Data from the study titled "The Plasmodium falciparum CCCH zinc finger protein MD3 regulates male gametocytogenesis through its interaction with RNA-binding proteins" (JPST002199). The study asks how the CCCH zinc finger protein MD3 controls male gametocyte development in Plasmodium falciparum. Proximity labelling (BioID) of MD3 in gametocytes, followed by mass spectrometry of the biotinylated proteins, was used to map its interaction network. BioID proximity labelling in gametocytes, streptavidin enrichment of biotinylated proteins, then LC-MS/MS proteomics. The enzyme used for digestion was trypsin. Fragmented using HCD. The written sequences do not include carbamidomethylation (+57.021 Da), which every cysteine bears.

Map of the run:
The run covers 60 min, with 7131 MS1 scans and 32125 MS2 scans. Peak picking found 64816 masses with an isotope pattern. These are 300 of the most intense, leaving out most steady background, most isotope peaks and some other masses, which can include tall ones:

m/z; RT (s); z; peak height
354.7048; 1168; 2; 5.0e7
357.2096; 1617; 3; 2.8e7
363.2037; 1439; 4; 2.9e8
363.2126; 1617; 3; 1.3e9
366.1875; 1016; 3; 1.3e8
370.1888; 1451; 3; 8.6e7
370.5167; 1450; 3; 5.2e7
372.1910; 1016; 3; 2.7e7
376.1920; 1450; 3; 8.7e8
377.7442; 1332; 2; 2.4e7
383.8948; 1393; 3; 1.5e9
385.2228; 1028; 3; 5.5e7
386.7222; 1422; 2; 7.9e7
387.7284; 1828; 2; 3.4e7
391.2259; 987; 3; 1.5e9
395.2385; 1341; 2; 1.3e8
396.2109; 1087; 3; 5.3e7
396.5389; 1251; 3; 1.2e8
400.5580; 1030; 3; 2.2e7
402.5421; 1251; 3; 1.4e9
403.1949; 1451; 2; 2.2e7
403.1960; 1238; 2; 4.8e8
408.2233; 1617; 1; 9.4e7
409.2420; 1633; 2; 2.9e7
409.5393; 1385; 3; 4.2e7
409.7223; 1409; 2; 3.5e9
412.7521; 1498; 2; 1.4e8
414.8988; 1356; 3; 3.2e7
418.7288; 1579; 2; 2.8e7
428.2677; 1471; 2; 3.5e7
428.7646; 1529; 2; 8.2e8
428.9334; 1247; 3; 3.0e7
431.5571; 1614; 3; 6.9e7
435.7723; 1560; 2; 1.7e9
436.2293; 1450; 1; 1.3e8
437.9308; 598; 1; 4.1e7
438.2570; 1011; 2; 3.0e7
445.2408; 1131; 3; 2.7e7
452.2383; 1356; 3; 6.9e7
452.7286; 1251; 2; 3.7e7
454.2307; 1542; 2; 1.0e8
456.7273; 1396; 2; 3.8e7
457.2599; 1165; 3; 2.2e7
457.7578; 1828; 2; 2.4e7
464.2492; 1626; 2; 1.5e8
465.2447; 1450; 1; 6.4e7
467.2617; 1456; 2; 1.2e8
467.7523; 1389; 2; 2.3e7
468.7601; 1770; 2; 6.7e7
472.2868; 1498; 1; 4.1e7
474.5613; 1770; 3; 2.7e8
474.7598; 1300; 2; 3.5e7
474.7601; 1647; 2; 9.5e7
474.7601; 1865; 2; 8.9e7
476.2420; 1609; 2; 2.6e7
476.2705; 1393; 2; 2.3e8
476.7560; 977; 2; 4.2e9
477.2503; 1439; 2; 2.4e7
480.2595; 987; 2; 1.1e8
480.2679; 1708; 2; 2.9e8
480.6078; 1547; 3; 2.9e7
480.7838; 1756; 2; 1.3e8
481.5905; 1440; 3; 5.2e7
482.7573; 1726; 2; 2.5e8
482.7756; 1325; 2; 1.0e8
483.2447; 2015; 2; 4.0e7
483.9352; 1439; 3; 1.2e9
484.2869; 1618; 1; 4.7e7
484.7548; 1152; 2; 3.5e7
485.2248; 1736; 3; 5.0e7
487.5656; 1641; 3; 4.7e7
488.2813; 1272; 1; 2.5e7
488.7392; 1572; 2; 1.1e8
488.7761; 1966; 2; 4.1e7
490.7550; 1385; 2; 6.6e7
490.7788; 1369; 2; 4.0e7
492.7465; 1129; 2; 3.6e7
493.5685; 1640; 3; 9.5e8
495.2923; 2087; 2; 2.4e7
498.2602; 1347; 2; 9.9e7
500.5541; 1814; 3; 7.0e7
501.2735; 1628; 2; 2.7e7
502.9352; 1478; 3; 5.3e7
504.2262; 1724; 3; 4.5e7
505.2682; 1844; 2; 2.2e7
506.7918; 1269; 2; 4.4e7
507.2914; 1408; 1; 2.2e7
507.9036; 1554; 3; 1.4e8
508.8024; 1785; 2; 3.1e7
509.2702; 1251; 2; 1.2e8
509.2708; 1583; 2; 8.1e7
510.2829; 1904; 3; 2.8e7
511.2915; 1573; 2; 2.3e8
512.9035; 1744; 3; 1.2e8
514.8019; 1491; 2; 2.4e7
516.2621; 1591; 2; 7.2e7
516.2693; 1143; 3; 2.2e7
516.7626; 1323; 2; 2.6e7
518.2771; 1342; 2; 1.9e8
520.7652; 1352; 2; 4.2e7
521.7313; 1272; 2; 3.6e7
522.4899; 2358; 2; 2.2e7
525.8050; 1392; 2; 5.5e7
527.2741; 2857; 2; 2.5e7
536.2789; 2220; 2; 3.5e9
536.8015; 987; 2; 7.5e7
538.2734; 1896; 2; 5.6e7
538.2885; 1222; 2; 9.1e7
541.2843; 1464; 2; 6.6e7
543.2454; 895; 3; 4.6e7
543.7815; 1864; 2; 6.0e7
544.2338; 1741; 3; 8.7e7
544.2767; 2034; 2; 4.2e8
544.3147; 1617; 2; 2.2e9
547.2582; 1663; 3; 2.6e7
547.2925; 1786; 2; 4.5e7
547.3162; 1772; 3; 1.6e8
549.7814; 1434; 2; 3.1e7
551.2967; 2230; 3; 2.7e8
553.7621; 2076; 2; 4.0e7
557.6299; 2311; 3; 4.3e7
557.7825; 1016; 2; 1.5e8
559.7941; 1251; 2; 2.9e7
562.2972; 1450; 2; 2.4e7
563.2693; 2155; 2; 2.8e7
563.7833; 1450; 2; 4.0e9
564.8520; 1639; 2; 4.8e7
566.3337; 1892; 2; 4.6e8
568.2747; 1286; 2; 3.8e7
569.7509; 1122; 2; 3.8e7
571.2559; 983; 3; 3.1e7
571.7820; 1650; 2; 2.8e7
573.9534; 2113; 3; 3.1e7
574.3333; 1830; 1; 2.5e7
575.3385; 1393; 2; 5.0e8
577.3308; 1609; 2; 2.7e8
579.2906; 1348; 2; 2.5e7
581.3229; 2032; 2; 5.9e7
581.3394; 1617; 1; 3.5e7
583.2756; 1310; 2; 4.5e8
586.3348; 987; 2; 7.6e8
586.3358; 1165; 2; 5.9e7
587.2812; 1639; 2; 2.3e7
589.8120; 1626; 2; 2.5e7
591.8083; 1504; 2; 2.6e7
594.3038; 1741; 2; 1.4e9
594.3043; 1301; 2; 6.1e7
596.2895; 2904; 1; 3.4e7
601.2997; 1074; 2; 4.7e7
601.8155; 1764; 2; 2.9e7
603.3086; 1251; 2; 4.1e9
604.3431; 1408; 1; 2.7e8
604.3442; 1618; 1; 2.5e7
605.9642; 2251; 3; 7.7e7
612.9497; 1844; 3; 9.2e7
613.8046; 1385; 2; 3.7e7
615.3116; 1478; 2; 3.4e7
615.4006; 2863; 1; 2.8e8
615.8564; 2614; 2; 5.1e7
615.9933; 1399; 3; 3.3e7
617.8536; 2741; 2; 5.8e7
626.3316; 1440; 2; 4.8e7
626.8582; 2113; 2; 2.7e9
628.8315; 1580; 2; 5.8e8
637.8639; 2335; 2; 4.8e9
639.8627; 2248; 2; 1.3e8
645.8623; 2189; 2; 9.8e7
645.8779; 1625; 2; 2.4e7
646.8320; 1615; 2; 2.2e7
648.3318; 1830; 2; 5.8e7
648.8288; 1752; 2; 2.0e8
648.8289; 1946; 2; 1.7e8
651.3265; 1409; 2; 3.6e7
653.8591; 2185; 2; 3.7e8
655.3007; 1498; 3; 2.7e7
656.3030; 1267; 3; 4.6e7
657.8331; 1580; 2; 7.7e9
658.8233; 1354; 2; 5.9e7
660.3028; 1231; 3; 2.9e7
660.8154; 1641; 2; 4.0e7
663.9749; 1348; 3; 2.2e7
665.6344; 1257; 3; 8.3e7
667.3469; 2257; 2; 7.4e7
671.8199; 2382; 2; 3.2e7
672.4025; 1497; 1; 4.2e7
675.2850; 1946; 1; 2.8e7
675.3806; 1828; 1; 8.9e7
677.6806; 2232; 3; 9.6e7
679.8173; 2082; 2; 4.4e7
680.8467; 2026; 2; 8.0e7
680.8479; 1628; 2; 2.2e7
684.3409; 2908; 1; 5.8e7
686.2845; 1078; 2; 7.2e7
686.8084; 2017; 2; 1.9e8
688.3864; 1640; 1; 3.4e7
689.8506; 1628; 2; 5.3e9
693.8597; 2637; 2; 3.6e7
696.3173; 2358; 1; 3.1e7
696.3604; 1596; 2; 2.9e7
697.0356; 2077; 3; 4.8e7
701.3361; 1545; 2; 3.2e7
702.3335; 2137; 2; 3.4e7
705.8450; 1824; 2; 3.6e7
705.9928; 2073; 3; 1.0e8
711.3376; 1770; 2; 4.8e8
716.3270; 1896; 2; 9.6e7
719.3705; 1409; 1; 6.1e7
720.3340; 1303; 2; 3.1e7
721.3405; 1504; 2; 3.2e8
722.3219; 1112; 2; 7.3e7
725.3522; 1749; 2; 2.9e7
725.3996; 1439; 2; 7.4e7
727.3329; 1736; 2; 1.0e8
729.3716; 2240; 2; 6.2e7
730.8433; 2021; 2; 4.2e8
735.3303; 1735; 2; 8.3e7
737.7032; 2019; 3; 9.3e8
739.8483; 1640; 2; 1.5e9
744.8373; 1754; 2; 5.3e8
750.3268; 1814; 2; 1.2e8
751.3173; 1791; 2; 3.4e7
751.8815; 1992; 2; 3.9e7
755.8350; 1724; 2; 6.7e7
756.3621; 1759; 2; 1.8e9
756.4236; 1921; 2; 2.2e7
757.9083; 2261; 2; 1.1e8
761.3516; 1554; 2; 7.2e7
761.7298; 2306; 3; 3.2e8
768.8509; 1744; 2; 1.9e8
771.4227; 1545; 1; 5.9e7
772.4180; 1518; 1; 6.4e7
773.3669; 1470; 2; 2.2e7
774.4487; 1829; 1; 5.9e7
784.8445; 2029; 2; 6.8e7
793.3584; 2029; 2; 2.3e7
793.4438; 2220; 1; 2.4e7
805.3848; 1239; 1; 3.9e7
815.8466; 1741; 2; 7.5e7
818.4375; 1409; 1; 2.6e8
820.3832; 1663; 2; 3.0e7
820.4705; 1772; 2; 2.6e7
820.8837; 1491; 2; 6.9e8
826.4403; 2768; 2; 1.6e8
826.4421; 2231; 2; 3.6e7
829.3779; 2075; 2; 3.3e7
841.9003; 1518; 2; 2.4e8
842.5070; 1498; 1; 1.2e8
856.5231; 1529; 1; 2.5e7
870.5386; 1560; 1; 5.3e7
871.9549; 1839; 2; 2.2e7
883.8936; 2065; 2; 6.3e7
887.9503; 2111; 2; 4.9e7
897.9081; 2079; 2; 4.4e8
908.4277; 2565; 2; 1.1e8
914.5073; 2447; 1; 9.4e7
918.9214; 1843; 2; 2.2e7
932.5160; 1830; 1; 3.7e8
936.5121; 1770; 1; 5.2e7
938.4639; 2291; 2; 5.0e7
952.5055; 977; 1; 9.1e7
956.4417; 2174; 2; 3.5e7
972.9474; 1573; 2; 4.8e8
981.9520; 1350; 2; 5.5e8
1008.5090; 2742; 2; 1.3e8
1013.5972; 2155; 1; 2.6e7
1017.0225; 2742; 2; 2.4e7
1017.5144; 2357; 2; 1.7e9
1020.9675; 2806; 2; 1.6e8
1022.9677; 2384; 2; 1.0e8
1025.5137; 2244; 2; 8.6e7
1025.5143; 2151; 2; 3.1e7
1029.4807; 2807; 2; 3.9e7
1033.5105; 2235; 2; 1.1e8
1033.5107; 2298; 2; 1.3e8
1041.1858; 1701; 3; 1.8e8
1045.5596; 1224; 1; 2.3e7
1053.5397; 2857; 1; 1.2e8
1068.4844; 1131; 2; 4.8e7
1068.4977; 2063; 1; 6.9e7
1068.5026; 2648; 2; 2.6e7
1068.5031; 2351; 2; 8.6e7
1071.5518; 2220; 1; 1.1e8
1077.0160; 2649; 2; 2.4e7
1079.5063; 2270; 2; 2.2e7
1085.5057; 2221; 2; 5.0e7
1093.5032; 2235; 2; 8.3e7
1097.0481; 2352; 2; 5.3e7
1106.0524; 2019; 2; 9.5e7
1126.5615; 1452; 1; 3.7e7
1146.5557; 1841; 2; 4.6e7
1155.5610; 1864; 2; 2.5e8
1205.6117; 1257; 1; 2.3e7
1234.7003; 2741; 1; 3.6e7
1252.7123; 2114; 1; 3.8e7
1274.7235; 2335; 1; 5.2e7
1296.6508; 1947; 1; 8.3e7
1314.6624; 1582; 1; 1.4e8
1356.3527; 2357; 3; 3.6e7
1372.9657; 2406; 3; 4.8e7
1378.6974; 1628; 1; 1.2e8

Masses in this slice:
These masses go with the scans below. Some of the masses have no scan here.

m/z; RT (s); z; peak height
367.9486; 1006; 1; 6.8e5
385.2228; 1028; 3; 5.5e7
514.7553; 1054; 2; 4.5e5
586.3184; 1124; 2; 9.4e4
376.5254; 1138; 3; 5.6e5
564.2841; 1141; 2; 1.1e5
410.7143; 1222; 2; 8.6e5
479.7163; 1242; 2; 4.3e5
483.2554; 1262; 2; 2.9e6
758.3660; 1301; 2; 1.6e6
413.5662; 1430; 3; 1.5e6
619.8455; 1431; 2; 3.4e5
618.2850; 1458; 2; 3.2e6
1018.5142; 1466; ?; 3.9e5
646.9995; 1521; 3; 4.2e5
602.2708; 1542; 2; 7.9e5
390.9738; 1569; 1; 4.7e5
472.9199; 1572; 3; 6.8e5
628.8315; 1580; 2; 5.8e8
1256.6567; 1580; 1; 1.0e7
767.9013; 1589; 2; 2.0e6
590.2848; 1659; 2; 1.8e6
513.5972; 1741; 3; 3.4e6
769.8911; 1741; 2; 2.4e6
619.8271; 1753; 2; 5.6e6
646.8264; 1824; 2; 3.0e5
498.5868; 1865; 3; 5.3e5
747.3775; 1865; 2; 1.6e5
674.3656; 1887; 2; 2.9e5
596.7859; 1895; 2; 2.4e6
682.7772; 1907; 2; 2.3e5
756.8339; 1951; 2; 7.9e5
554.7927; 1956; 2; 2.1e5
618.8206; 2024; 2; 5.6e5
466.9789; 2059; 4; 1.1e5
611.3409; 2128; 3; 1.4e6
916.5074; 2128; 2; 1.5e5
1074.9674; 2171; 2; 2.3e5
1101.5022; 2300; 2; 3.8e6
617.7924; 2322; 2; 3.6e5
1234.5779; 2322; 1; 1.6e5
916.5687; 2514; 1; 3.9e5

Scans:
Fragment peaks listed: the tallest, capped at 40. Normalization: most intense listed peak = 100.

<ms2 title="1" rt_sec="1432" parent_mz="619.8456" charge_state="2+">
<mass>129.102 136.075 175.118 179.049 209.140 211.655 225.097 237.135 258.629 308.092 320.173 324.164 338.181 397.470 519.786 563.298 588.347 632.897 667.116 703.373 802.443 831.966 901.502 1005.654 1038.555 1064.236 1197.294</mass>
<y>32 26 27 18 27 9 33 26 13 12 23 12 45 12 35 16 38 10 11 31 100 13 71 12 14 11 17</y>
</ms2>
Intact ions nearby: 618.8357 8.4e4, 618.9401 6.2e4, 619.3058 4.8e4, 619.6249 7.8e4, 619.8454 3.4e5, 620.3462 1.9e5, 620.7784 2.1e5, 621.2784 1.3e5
Possible peptides:
1. ISHVVDINSVR [0.99]
Assignments: y_1 at 175.12 | internal-HV-CO at 209.14 | internal-SH at 225.10 | internal-HV at 237.14 | b_3-H2O at 320.17 | internal-SHV at 324.16 | b_3 at 338.18 | y_9++ at 519.79 | y_10++ at 563.30 | y_5 at 588.35 | y_6 at 703.37 | y_7 at 802.44 | y_8 at 901.50 | y_9 at 1038.56

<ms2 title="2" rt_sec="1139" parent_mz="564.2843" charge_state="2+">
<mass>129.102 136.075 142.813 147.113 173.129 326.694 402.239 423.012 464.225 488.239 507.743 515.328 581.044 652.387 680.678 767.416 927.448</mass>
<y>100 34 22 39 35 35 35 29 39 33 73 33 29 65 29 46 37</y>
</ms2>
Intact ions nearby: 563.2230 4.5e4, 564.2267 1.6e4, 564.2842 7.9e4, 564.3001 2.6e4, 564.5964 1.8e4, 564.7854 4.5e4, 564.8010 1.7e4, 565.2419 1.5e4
Possible peptides:
1. LSCDHIINR [0.99]
Assignments: a_2 at 173.13 | y_5++ at 326.69 | y_3 at 402.24 | y_7++ at 464.23 | y_8++ at 507.74 | y_4 at 515.33 | y_5 at 652.39 | y_6 at 767.42 | y_7 at 927.45

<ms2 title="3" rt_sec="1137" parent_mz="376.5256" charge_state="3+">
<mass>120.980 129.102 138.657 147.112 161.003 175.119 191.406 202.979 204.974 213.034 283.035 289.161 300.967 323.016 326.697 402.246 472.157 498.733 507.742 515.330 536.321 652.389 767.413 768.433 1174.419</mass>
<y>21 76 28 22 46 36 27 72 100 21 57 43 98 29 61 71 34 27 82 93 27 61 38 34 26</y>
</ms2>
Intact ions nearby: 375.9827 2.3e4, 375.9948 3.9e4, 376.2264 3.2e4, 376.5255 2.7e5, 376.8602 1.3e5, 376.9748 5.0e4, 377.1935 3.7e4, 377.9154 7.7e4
Same neutral mass as scan 2, at another charge and at about the same time. Recurring here: that scan's y_3, y_4, y_5, y_5++, y_6 and y_8++.
Possible peptides:
1. LSCDHIINR [0.99]
Assignments: y_1 at 175.12 | y_2 at 289.16 | y_5++ at 326.70 | y_3 at 402.25 | y_8-H2O++ at 498.73 | y_8++ at 507.74 | y_4 at 515.33 | y_5 at 652.39 | y_6 at 767.41

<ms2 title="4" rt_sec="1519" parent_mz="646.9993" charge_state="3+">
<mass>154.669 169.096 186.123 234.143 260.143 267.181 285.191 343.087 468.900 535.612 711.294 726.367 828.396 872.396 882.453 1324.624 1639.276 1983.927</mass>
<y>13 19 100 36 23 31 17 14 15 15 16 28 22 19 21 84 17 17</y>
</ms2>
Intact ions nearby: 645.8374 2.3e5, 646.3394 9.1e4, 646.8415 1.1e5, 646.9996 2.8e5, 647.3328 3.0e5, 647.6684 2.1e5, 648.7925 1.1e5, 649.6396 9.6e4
Possible peptides:
1. GKVAMKPSEEGVSEYLSK [0.90]
Assignments: b_2-NH3 at 169.10 | b_2 at 186.12 | y_2 at 234.14 | internal-MK at 260.14 | b_3-H2O at 267.18 | b_3 at 285.19 | y_6 at 726.37 | y_8 at 882.45 | y_12 at 1324.62

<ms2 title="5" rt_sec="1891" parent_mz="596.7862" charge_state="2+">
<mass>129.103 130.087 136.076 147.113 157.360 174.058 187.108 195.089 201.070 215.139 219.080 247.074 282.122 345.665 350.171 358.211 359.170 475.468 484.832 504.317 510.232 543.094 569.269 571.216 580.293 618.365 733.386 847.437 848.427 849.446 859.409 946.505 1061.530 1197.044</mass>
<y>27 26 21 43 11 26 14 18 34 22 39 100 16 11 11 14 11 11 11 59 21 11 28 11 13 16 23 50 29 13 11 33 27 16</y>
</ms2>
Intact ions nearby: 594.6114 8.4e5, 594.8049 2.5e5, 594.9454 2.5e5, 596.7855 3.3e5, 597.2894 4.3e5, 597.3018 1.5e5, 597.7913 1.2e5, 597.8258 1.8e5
Possible peptides:
1. MDVNDNPFIK [0.99]
Assignments: y_1-H2O at 129.10 | y_1-NH3 at 130.09 | y_1 at 147.11 | a_2 at 219.08 | b_2 at 247.07 | internal-PFI at 358.21 | internal-NPF at 359.17 | y_4 at 504.32 | y_5 at 618.37 | y_6 at 733.39 | y_7 at 847.44 | y_8 at 946.51 | y_9 at 1061.53

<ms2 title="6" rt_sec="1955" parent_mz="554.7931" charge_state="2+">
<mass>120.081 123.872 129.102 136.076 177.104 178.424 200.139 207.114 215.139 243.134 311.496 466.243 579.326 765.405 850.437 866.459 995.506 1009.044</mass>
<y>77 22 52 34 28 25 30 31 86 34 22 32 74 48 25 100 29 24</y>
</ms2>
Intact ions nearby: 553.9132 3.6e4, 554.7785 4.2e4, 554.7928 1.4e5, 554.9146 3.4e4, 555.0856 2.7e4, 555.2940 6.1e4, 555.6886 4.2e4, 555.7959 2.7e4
Possible peptides:
1. LETWLQYR [0.99]
Assignments: immonium Y at 136.08 | a_2 at 215.14 | b_2 at 243.13 | y_3 at 466.24 | y_4 at 579.33 | y_5 at 765.41 | y_6 at 866.46 | y_7 at 995.51

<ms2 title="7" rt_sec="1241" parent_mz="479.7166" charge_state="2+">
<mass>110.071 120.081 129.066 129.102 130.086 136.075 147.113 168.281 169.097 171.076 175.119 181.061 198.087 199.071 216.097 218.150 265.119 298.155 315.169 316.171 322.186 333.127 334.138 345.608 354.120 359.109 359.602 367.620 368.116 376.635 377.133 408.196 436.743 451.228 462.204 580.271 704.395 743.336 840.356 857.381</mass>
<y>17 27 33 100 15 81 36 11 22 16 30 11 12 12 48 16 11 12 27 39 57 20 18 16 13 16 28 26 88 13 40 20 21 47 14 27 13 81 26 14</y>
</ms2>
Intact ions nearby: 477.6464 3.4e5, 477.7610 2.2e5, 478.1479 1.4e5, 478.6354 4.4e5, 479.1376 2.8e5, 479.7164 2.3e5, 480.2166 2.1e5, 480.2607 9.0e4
Possible peptides:
1. TNYEEFR [0.99]
Assignments: immonium F at 120.08 | immonium Y at 136.08 | y_1 at 175.12 | b_2-H2O at 198.09 | b_2-NH3 at 199.07 | b_2 at 216.10 | y_2 at 322.19 | y_3 at 451.23 | y_4 at 580.27 | y_5 at 743.34 | y_6-NH3 at 840.36 | y_6 at 857.38

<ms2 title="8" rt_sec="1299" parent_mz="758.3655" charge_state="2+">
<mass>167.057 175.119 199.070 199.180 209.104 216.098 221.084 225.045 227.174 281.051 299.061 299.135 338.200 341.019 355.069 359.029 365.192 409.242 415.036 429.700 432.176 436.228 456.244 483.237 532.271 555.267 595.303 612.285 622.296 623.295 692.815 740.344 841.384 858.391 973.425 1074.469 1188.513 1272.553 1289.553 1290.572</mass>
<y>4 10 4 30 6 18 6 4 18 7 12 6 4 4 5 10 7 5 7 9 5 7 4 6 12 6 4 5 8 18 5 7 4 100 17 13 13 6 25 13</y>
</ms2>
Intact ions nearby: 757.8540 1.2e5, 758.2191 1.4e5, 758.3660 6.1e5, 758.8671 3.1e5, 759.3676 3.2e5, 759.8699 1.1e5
Possible peptides:
1. ILTNTDPNDEVER [0.99]
Assignments: y_1 at 175.12 | a_2 at 199.18 | internal-TN at 216.10 | b_2 at 227.17 | y_7++ at 429.70 | y_4 at 532.27 | y_12-H2O++ at 692.82 | y_7 at 858.39 | y_8 at 973.43 | y_9 at 1074.47 | y_10 at 1188.51 | y_11 at 1289.55

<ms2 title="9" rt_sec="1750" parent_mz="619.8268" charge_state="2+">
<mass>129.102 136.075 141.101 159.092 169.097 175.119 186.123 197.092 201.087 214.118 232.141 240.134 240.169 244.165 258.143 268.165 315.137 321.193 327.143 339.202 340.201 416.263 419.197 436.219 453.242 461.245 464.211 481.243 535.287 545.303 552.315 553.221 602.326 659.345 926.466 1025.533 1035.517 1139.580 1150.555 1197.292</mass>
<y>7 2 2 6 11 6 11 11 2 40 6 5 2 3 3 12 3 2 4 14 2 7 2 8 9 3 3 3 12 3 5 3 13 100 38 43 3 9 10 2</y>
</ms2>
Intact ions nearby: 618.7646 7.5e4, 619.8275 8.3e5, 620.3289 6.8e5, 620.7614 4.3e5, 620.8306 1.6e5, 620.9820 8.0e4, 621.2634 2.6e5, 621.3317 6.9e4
Possible peptides:
1. VNVD[Dehydrated]AVGGEALGR [0.85]
Assignments: y_1 at 175.12 | a_2 at 186.12 | b_2-NH3 at 197.09 | internal-EA at 201.09 | b_2 at 214.12 | y_2 at 232.14 | y_4 at 416.26 | a_5 at 453.24 | b_5-NH3 at 464.21 | b_5 at 481.24 | y_5 at 545.30 | y_6 at 602.33 | y_7 at 659.35 | y_10 at 926.47 | y_11 at 1025.53 | y_12 at 1139.58

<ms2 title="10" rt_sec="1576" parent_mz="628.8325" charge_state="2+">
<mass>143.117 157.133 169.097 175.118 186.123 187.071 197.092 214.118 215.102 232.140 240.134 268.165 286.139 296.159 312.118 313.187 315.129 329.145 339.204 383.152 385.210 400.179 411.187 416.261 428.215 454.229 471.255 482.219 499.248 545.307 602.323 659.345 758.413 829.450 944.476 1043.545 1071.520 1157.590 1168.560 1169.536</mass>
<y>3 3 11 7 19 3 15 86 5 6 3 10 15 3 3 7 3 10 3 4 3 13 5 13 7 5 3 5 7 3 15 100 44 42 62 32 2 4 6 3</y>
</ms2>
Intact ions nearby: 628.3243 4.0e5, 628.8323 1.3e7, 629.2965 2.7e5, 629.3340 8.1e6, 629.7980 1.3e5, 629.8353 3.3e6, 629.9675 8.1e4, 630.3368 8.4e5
Compared with scan 9, the neutral mass is about 18.01 Da heavier. Recurring here: that scan's b_2, y_1, y_2, y_4, y_5, y_6 and y_7. Shifted by that mass: scan 9's b_5 to 499.25, y_10 to 944.48, y_11 to 1043.55, y_12 to 1157.59.
Possible peptides:
1. VNVDAVGGEALGR [0.99]
Assignments: y_1 at 175.12 | a_2 at 186.12 | internal-DA at 187.07 | b_2-NH3 at 197.09 | b_2 at 214.12 | internal-VD at 215.10 | y_2 at 232.14 | internal-VDA at 286.14 | b_3-NH3 at 296.16 | b_3 at 313.19 | internal-GGEA at 315.13 | internal-NVD at 329.15 | internal-VDAV at 385.21 | internal-NVDA at 400.18 | b_4-NH3 at 411.19 | y_4 at 416.26 | b_4 at 428.22 | a_5 at 471.26 | b_5-NH3 at 482.22 | b_5 at 499.25 | y_5 at 545.31 | y_6 at 602.32 | y_7 at 659.35 | y_8 at 758.41 | y_9 at 829.45 | y_10 at 944.48 | y_11 at 1043.55 | y_12 at 1157.59

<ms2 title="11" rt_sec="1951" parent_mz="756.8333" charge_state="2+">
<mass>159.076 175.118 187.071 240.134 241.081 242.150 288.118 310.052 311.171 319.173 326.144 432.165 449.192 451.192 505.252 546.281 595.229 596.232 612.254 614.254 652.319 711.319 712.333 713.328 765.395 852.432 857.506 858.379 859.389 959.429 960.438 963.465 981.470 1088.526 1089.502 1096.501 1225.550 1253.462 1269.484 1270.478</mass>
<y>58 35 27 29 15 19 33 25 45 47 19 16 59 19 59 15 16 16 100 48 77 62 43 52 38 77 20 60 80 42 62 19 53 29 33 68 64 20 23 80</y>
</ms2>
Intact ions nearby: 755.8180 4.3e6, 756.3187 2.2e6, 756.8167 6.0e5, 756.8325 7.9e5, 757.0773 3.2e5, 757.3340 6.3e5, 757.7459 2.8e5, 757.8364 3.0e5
Possible peptides:
1. TGEEDESLFWSGR [0.99]
Assignments: b_2 at 159.08 | y_1 at 175.12 | b_3 at 288.12 | y_3 at 319.17 | y_4 at 505.25 | y_5 at 652.32 | y_6 at 765.40 | y_7 at 852.43 | y_8-H2O at 963.47 | y_8 at 981.47 | y_9 at 1096.50 | y_10 at 1225.55

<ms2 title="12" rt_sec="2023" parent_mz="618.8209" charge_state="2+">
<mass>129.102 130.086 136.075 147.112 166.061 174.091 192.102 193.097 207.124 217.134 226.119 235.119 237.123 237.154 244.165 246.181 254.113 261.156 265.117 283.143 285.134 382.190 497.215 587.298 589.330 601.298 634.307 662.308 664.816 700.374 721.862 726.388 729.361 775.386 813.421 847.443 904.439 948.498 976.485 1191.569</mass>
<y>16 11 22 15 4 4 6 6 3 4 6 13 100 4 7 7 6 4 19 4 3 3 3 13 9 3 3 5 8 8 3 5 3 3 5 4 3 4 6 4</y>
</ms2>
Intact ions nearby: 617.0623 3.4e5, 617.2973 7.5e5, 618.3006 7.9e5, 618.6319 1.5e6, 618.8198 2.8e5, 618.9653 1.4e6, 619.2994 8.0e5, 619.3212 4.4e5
Possible peptides:
1. RAPFDLFENK [0.90]
Assignments: y_1-H2O at 129.10 | y_1-NH3 at 130.09 | y_1 at 147.11 | y_2 at 261.16 | b_5 at 587.30 | b_6 at 700.37 | b_7 at 847.44 | b_8 at 976.49

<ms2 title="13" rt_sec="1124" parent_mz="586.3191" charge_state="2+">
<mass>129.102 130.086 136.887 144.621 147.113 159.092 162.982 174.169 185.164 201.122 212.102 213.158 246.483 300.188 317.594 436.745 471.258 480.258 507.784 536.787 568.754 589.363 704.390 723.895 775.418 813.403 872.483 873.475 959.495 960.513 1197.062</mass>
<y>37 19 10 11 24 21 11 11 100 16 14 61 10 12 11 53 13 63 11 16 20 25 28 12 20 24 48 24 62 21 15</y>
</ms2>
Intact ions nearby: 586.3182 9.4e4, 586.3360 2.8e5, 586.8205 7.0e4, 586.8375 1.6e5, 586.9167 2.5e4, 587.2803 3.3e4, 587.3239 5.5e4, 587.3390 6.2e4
Possible peptides: no confident match

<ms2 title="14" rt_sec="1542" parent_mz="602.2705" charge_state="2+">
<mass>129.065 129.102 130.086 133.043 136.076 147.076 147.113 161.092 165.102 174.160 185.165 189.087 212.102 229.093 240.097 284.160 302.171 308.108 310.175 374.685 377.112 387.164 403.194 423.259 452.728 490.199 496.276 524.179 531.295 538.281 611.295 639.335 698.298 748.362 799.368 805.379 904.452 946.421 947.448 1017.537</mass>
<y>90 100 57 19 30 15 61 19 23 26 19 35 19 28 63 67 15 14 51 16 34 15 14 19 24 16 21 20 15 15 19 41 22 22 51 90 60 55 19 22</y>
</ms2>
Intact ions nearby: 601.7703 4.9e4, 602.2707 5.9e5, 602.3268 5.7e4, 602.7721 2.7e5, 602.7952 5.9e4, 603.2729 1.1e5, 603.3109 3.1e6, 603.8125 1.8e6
Possible peptides:
1. EQFCTDIYK [0.99]
Assignments: y_1-H2O at 129.10 | y_1-NH3 at 130.09 | immonium C(cam) at 133.04 | immonium Y at 136.08 | y_1 at 147.11 | b_2-H2O at 240.10 | y_2 at 310.18 | internal-CTD at 377.11 | b_3-H2O at 387.16 | y_3 at 423.26 | internal-CTDI at 490.20 | internal-FCTD at 524.18 | y_4 at 538.28 | y_5 at 639.34 | y_6 at 799.37 | y_7 at 946.42

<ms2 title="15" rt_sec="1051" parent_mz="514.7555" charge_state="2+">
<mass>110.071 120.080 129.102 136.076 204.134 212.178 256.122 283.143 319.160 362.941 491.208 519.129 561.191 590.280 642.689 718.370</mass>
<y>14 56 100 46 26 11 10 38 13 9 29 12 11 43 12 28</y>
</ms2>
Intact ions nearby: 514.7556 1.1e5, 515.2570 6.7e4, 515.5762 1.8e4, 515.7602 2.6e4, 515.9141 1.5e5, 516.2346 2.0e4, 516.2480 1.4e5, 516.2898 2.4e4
Possible peptides:
1. FYKVGDDGK [0.99]
Assignments: immonium F at 120.08 | y_1-H2O at 129.10 | immonium Y at 136.08 | y_2 at 204.13 | a_2 at 283.14 | y_3 at 319.16 | y_5 at 491.21 | y_6 at 590.28 | y_7 at 718.37

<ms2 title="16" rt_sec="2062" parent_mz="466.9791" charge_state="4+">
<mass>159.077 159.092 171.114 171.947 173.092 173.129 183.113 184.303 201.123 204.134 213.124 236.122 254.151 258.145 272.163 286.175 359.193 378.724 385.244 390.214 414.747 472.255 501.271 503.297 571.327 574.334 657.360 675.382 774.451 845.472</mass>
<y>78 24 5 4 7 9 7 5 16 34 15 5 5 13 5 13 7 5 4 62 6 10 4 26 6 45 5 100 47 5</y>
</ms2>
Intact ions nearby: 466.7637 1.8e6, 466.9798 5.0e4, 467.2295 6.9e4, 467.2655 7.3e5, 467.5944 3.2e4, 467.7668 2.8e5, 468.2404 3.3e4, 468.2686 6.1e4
Possible peptides: no peptide assigned

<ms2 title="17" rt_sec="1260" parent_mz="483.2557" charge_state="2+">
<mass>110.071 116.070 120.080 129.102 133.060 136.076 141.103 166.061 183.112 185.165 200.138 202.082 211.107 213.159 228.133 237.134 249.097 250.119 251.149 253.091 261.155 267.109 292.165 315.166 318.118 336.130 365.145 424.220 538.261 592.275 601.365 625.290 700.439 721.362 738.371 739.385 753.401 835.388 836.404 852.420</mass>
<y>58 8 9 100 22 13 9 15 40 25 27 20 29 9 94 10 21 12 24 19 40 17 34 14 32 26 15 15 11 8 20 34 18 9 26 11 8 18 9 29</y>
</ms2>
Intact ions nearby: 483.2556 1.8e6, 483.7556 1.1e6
Possible peptides:
1. INLSNYKN [0.99]
Assignments: y_1 at 133.06 | immonium Y at 136.08 | a_2 at 200.14 | b_2-NH3 at 211.11 | b_2 at 228.13 | y_2 at 261.16 | internal-NLS at 315.17 | internal-SNY at 365.15 | y_3 at 424.22 | y_4 at 538.26 | y_5 at 625.29 | y_6 at 738.37 | y_7-NH3 at 835.39 | y_7 at 852.42

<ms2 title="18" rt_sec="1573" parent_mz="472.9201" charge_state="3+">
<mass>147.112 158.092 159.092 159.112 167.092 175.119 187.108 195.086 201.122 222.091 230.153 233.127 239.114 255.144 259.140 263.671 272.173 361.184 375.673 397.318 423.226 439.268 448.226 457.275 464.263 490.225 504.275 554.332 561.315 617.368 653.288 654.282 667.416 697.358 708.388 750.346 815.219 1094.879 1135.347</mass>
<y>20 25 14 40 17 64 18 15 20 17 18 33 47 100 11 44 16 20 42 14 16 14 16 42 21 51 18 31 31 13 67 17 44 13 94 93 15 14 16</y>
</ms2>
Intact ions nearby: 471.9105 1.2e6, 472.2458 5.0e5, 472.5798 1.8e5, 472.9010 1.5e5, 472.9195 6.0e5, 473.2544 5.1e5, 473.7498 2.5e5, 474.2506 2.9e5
Possible peptides:
1. AGSKIPLPYEGER [0.99]
Assignments: y_1-NH3 at 158.09 | y_1 at 175.12 | y_3 at 361.18 | y_6++ at 375.67 | b_5-H2O at 439.27 | b_5 at 457.28 | b_9++ at 464.26 | y_4 at 490.23 | b_6 at 554.33 | y_5 at 653.29 | b_7 at 667.42 | y_6 at 750.35

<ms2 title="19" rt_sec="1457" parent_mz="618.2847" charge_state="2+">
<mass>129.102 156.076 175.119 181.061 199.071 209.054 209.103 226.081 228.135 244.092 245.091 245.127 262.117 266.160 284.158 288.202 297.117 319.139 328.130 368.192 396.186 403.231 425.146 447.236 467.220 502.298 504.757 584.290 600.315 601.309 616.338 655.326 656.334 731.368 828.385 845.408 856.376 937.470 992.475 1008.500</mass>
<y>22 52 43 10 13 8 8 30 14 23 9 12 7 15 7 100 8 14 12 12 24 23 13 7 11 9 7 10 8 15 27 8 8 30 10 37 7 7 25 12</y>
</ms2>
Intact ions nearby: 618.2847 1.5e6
Possible peptides:
1. ENFNDNVDLR [0.99]
Assignments: y_1 at 175.12 | b_2-H2O at 226.08 | b_2 at 244.09 | internal-NF at 262.12 | y_2 at 288.20 | y_3 at 403.23 | y_4 at 502.30 | y_5 at 616.34 | y_6 at 731.37 | y_7-NH3 at 828.39 | y_7 at 845.41 | y_8 at 992.48

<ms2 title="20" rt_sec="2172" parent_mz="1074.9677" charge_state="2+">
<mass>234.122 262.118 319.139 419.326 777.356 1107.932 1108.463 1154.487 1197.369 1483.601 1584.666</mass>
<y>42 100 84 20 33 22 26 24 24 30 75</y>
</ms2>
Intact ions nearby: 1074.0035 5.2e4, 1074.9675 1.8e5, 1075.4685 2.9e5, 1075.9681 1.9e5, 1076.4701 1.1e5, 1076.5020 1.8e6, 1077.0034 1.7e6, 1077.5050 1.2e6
Possible peptides:
1. NFGFVTFNNSEDAENAMNK [0.90]
Assignments: a_2 at 234.12 | b_2 at 262.12 | b_3 at 319.14 | y_7 at 777.36 | y_10 at 1108.46 | y_13 at 1483.60 | y_14 at 1584.67

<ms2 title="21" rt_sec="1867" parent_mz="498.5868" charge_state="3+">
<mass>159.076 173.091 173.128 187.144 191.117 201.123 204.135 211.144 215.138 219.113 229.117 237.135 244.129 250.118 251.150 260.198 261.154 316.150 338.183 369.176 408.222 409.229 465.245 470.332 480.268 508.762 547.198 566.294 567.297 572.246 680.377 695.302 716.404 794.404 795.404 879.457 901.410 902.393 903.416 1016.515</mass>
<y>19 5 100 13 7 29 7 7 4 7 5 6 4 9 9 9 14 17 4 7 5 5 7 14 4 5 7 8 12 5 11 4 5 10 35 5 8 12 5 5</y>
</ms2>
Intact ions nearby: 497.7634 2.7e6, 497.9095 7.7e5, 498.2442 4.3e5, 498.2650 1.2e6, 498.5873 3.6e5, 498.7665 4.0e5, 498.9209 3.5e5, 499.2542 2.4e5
Possible peptides:
1. NYTVHYMDPIIK [0.90]
Assignments: y_3++ at 187.14 | a_2 at 250.12 | y_2 at 260.20 | y_4 at 470.33 | y_8++ at 508.76 | y_6 at 716.40 | y_7 at 879.46 | y_8 at 1016.52

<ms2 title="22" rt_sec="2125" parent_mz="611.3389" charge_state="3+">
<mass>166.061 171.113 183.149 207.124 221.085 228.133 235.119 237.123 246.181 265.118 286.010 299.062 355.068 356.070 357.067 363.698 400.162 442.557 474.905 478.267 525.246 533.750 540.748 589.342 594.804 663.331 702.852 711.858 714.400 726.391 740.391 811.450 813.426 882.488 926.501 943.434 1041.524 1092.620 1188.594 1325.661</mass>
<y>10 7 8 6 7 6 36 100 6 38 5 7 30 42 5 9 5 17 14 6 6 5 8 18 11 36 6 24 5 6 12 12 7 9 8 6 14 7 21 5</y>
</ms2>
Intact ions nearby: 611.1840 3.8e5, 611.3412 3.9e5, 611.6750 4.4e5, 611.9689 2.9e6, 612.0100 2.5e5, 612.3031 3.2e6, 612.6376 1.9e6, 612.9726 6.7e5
Possible peptides:
1. TPTNINVPIAPHVSLMK [0.90]
Assignments: a_2 at 171.11 | y_4 at 478.27 | y_6 at 714.40 | b_7 at 740.39 | y_7 at 811.45 | y_8 at 882.49 | y_10 at 1092.62

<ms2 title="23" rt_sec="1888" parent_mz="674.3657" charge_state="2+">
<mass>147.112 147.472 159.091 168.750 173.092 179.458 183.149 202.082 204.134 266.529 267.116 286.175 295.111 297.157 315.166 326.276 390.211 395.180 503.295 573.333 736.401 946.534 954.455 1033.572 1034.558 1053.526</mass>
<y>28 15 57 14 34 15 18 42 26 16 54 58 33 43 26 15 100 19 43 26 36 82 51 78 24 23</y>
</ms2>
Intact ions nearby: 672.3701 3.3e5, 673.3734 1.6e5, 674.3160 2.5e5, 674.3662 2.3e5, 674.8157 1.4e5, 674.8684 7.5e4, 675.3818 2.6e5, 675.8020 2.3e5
Possible peptides:
1. NSISPIYPTSIR [0.90]
Assignments: b_2 at 202.08 | b_3-H2O at 297.16 | b_3 at 315.17 | y_5 at 573.33 | y_6 at 736.40 | y_8 at 946.53 | y_9 at 1033.57

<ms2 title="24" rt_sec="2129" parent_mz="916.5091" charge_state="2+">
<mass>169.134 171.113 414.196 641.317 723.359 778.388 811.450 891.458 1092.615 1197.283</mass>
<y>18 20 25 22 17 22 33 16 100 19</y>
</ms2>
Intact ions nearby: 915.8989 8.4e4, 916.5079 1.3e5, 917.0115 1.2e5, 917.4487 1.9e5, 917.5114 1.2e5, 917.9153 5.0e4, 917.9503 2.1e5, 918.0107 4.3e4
Possible peptides:
1. TPTNINVPIAPHVSLMK [0.90]
Assignments: a_2 at 171.11 | b_4 at 414.20 | b_6 at 641.32 | b_7-NH3 at 723.36 | y_7 at 811.45 | y_10 at 1092.62

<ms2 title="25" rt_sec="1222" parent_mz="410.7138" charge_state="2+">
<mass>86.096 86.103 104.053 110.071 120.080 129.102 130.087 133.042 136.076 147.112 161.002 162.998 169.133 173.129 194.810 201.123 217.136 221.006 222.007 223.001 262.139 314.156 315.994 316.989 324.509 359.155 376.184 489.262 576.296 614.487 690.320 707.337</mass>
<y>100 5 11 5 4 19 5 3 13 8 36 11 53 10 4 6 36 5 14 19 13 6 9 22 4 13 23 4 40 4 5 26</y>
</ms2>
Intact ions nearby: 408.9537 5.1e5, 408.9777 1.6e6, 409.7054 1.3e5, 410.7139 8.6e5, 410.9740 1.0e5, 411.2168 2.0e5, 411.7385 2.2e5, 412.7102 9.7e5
Possible peptides:
1. IMSINDK [0.99]
Assignments: immonium L/I at 86.10 | immonium M at 104.05 | y_1-H2O at 129.10 | y_1-NH3 at 130.09 | y_1 at 147.11 | internal-SI-CO at 173.13 | internal-SI at 201.12 | a_2 at 217.14 | y_2 at 262.14 | y_3-NH3 at 359.16 | y_3 at 376.18 | y_4 at 489.26 | y_5 at 576.30 | y_6 at 707.34

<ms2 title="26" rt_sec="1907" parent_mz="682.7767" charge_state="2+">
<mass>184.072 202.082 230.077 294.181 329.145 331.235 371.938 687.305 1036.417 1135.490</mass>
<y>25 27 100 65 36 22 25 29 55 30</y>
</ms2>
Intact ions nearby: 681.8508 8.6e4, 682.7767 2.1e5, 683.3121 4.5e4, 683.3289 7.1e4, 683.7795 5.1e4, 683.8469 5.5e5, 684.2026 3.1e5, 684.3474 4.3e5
Possible peptides:
1. NDVSMMYDDFK [0.90]
Assignments: a_2 at 202.08 | b_2 at 230.08 | y_2 at 294.18 | b_3 at 329.15 | y_5 at 687.31 | y_8 at 1036.42 | y_9 at 1135.49

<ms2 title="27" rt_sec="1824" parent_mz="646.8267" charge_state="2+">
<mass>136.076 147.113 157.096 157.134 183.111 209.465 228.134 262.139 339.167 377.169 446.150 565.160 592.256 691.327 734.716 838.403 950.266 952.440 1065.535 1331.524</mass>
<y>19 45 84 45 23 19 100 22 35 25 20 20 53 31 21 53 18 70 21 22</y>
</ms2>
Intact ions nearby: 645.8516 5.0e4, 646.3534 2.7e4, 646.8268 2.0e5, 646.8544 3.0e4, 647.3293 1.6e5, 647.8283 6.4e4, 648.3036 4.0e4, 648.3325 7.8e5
Possible peptides:
1. GVAINFVTNDDK [0.99]
Assignments: y_1 at 147.11 | b_2 at 157.10 | b_3 at 228.13 | y_2 at 262.14 | y_3 at 377.17 | internal-TNDD at 446.15 | y_5 at 592.26 | y_6 at 691.33 | y_7 at 838.40 | y_8 at 952.44 | y_9 at 1065.54

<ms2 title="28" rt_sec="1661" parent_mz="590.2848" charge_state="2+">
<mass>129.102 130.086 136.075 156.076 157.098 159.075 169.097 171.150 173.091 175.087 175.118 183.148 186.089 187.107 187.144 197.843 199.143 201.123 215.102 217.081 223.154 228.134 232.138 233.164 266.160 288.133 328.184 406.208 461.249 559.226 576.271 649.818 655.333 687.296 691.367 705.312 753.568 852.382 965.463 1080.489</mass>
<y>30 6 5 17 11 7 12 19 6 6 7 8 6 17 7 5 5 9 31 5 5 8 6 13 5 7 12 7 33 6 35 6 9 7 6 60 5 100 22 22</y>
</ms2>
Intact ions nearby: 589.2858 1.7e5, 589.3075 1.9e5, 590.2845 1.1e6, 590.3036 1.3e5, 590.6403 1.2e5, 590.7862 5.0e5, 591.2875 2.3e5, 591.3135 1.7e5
Possible peptides:
1. VDIFEDTQGR [0.99]
Assignments: y_1 at 175.12 | a_2 at 187.11 | b_2 at 215.10 | internal-DT at 217.08 | y_2 at 232.14 | b_3 at 328.18 | y_4 at 461.25 | y_5 at 576.27 | y_6-H2O at 687.30 | y_6 at 705.31 | y_7 at 852.38 | y_8 at 965.46 | y_9 at 1080.49

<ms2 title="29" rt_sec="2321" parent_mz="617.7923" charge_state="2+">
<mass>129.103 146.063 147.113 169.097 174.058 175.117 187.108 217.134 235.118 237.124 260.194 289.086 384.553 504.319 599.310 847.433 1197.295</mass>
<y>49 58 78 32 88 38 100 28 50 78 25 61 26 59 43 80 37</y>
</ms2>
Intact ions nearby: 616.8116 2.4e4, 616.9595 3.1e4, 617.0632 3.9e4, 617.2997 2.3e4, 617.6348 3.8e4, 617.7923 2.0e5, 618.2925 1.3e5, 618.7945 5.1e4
Relative to scan 5, this peptide measures about 42.01 Da heavier. The peaks in common include scan 5's y_1, y_4 and y_7. Shifted by that mass: scan 5's b_2 to 289.09.
Possible peptides:
1. [Acetyl]-MDVNDNPFIK [0.99]
Assignments: y_1-H2O at 129.10 | a_1 at 146.06 | y_1 at 147.11 | b_1 at 174.06 | y_2 at 260.19 | b_2 at 289.09 | y_4 at 504.32 | y_7 at 847.43

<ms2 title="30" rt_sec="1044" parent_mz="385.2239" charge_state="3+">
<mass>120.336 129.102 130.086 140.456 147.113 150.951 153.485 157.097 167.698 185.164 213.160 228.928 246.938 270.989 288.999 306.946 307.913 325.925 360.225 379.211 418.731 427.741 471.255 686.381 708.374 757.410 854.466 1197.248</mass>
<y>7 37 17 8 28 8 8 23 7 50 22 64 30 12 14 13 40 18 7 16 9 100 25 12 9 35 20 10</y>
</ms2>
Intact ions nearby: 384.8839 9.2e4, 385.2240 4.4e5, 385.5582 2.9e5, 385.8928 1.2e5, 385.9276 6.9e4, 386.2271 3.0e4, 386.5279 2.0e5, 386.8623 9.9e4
Possible peptides:
1. VLSPAD[Dehydrated]KTNVK [0.65]
2. VLSPADKT[Dehydrated]NVK [0.25]
Assignments (best match): y_1-H2O at 129.10 | y_1-NH3 at 130.09 | y_1 at 147.11 | a_2 at 185.16 | b_2 at 213.16 | y_3 at 360.23 | y_7++ at 379.21 | y_8-H2O++ at 418.73 | y_8++ at 427.74 | y_9++ at 471.26 | y_6 at 686.38 | y_7 at 757.41 | y_8 at 854.47

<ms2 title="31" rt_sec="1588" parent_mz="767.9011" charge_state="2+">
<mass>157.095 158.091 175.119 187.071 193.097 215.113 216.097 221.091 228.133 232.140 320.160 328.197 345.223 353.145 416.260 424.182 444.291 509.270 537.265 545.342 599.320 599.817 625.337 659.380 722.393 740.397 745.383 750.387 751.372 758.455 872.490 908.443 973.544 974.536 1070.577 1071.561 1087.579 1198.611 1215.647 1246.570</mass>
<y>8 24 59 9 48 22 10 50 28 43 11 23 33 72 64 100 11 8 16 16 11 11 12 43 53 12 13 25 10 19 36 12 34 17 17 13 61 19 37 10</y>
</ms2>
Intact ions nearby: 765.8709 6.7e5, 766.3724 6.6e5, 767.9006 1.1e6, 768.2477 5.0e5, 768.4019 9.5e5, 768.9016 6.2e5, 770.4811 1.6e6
Possible peptides:
1. GYVQNTNVNTVIGR [0.99]
Assignments: y_1-NH3 at 158.09 | y_1 at 175.12 | a_2 at 193.10 | y_2-NH3 at 215.11 | internal-NT at 216.10 | b_2 at 221.09 | internal-VQ at 228.13 | y_2 at 232.14 | b_3 at 320.16 | y_3-NH3 at 328.20 | y_3 at 345.22 | y_4 at 444.29 | y_5 at 545.34 | y_11-H2O++ at 599.32 | y_11-NH3++ at 599.82 | y_6 at 659.38 | y_7 at 758.46 | y_8 at 872.49 | y_9 at 973.54 | y_10-NH3 at 1070.58 | y_10 at 1087.58 | y_11-NH3 at 1198.61 | y_11 at 1215.65

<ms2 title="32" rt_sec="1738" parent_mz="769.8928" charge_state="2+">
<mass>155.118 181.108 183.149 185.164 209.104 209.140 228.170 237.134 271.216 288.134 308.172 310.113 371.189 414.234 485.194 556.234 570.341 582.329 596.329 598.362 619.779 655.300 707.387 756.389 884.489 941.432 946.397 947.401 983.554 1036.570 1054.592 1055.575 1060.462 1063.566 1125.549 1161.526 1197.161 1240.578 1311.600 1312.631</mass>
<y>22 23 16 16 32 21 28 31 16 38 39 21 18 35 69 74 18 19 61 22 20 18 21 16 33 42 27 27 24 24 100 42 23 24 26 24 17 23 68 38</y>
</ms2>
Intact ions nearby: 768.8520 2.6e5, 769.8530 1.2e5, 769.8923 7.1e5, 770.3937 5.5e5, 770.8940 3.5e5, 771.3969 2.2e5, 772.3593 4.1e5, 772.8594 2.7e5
Possible peptides:
1. KVADALTNAVAHVDD [0.99]
Assignments: internal-AH-CO at 181.11 | internal-AH at 209.10 | internal-HV-CO at 209.14 | b_2 at 228.17 | internal-HV at 237.13 | a_3 at 271.22 | internal-VAH at 308.17 | internal-ADAL at 371.19 | b_4 at 414.23 | y_4 at 485.19 | y_5 at 556.23 | b_12++ at 596.33 | b_6 at 598.36 | y_6 at 655.30 | b_9 at 884.49 | y_9 at 941.43 | b_10 at 983.55 | b_11-H2O at 1036.57 | b_11 at 1054.59 | y_11 at 1125.55 | y_12 at 1240.58 | y_13 at 1311.60

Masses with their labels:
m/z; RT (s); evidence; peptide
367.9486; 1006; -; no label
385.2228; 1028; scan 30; VLSPAD[Dehydrated]KTNVK (site uncertain)
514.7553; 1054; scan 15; FYKVGDDGK
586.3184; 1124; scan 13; no label
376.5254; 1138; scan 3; LSCDHIINR
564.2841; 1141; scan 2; LSCDHIINR
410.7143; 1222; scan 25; IMSINDK
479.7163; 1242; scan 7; TNYEEFR
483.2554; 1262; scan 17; INLSNYKN
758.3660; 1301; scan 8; ILTNTDPNDEVER
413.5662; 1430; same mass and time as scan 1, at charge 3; ISHVVDINSVR
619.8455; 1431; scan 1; ISHVVDINSVR
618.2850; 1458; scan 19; ENFNDNVDLR
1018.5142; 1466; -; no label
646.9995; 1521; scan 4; GKVAMKPSEEGVSEYLSK
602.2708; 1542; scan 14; EQFCTDIYK
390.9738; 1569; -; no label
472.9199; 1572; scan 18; AGSKIPLPYEGER
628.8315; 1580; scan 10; VNVDAVGGEALGR
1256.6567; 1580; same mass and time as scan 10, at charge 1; VNVDAVGGEALGR
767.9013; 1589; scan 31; GYVQNTNVNTVIGR
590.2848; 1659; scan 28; VDIFEDTQGR
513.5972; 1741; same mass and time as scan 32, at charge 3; KVADALTNAVAHVDD
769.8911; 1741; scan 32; KVADALTNAVAHVDD
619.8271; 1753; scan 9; VNVD[Dehydrated]AVGGEALGR
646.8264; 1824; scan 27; GVAINFVTNDDK
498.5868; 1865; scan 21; NYTVHYMDPIIK
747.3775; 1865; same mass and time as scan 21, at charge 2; NYTVHYMDPIIK
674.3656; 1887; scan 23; NSISPIYPTSIR
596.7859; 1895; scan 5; MDVNDNPFIK
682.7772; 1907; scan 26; NDVSMMYDDFK
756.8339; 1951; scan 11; TGEEDESLFWSGR
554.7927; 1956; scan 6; LETWLQYR
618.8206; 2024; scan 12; RAPFDLFENK
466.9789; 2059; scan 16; no label
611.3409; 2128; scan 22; TPTNINVPIAPHVSLMK
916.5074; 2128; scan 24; TPTNINVPIAPHVSLMK
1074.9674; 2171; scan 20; NFGFVTFNNSEDAENAMNK
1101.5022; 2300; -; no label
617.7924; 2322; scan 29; [Acetyl]-MDVNDNPFIK
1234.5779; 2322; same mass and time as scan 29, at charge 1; [Acetyl]-MDVNDNPFIK
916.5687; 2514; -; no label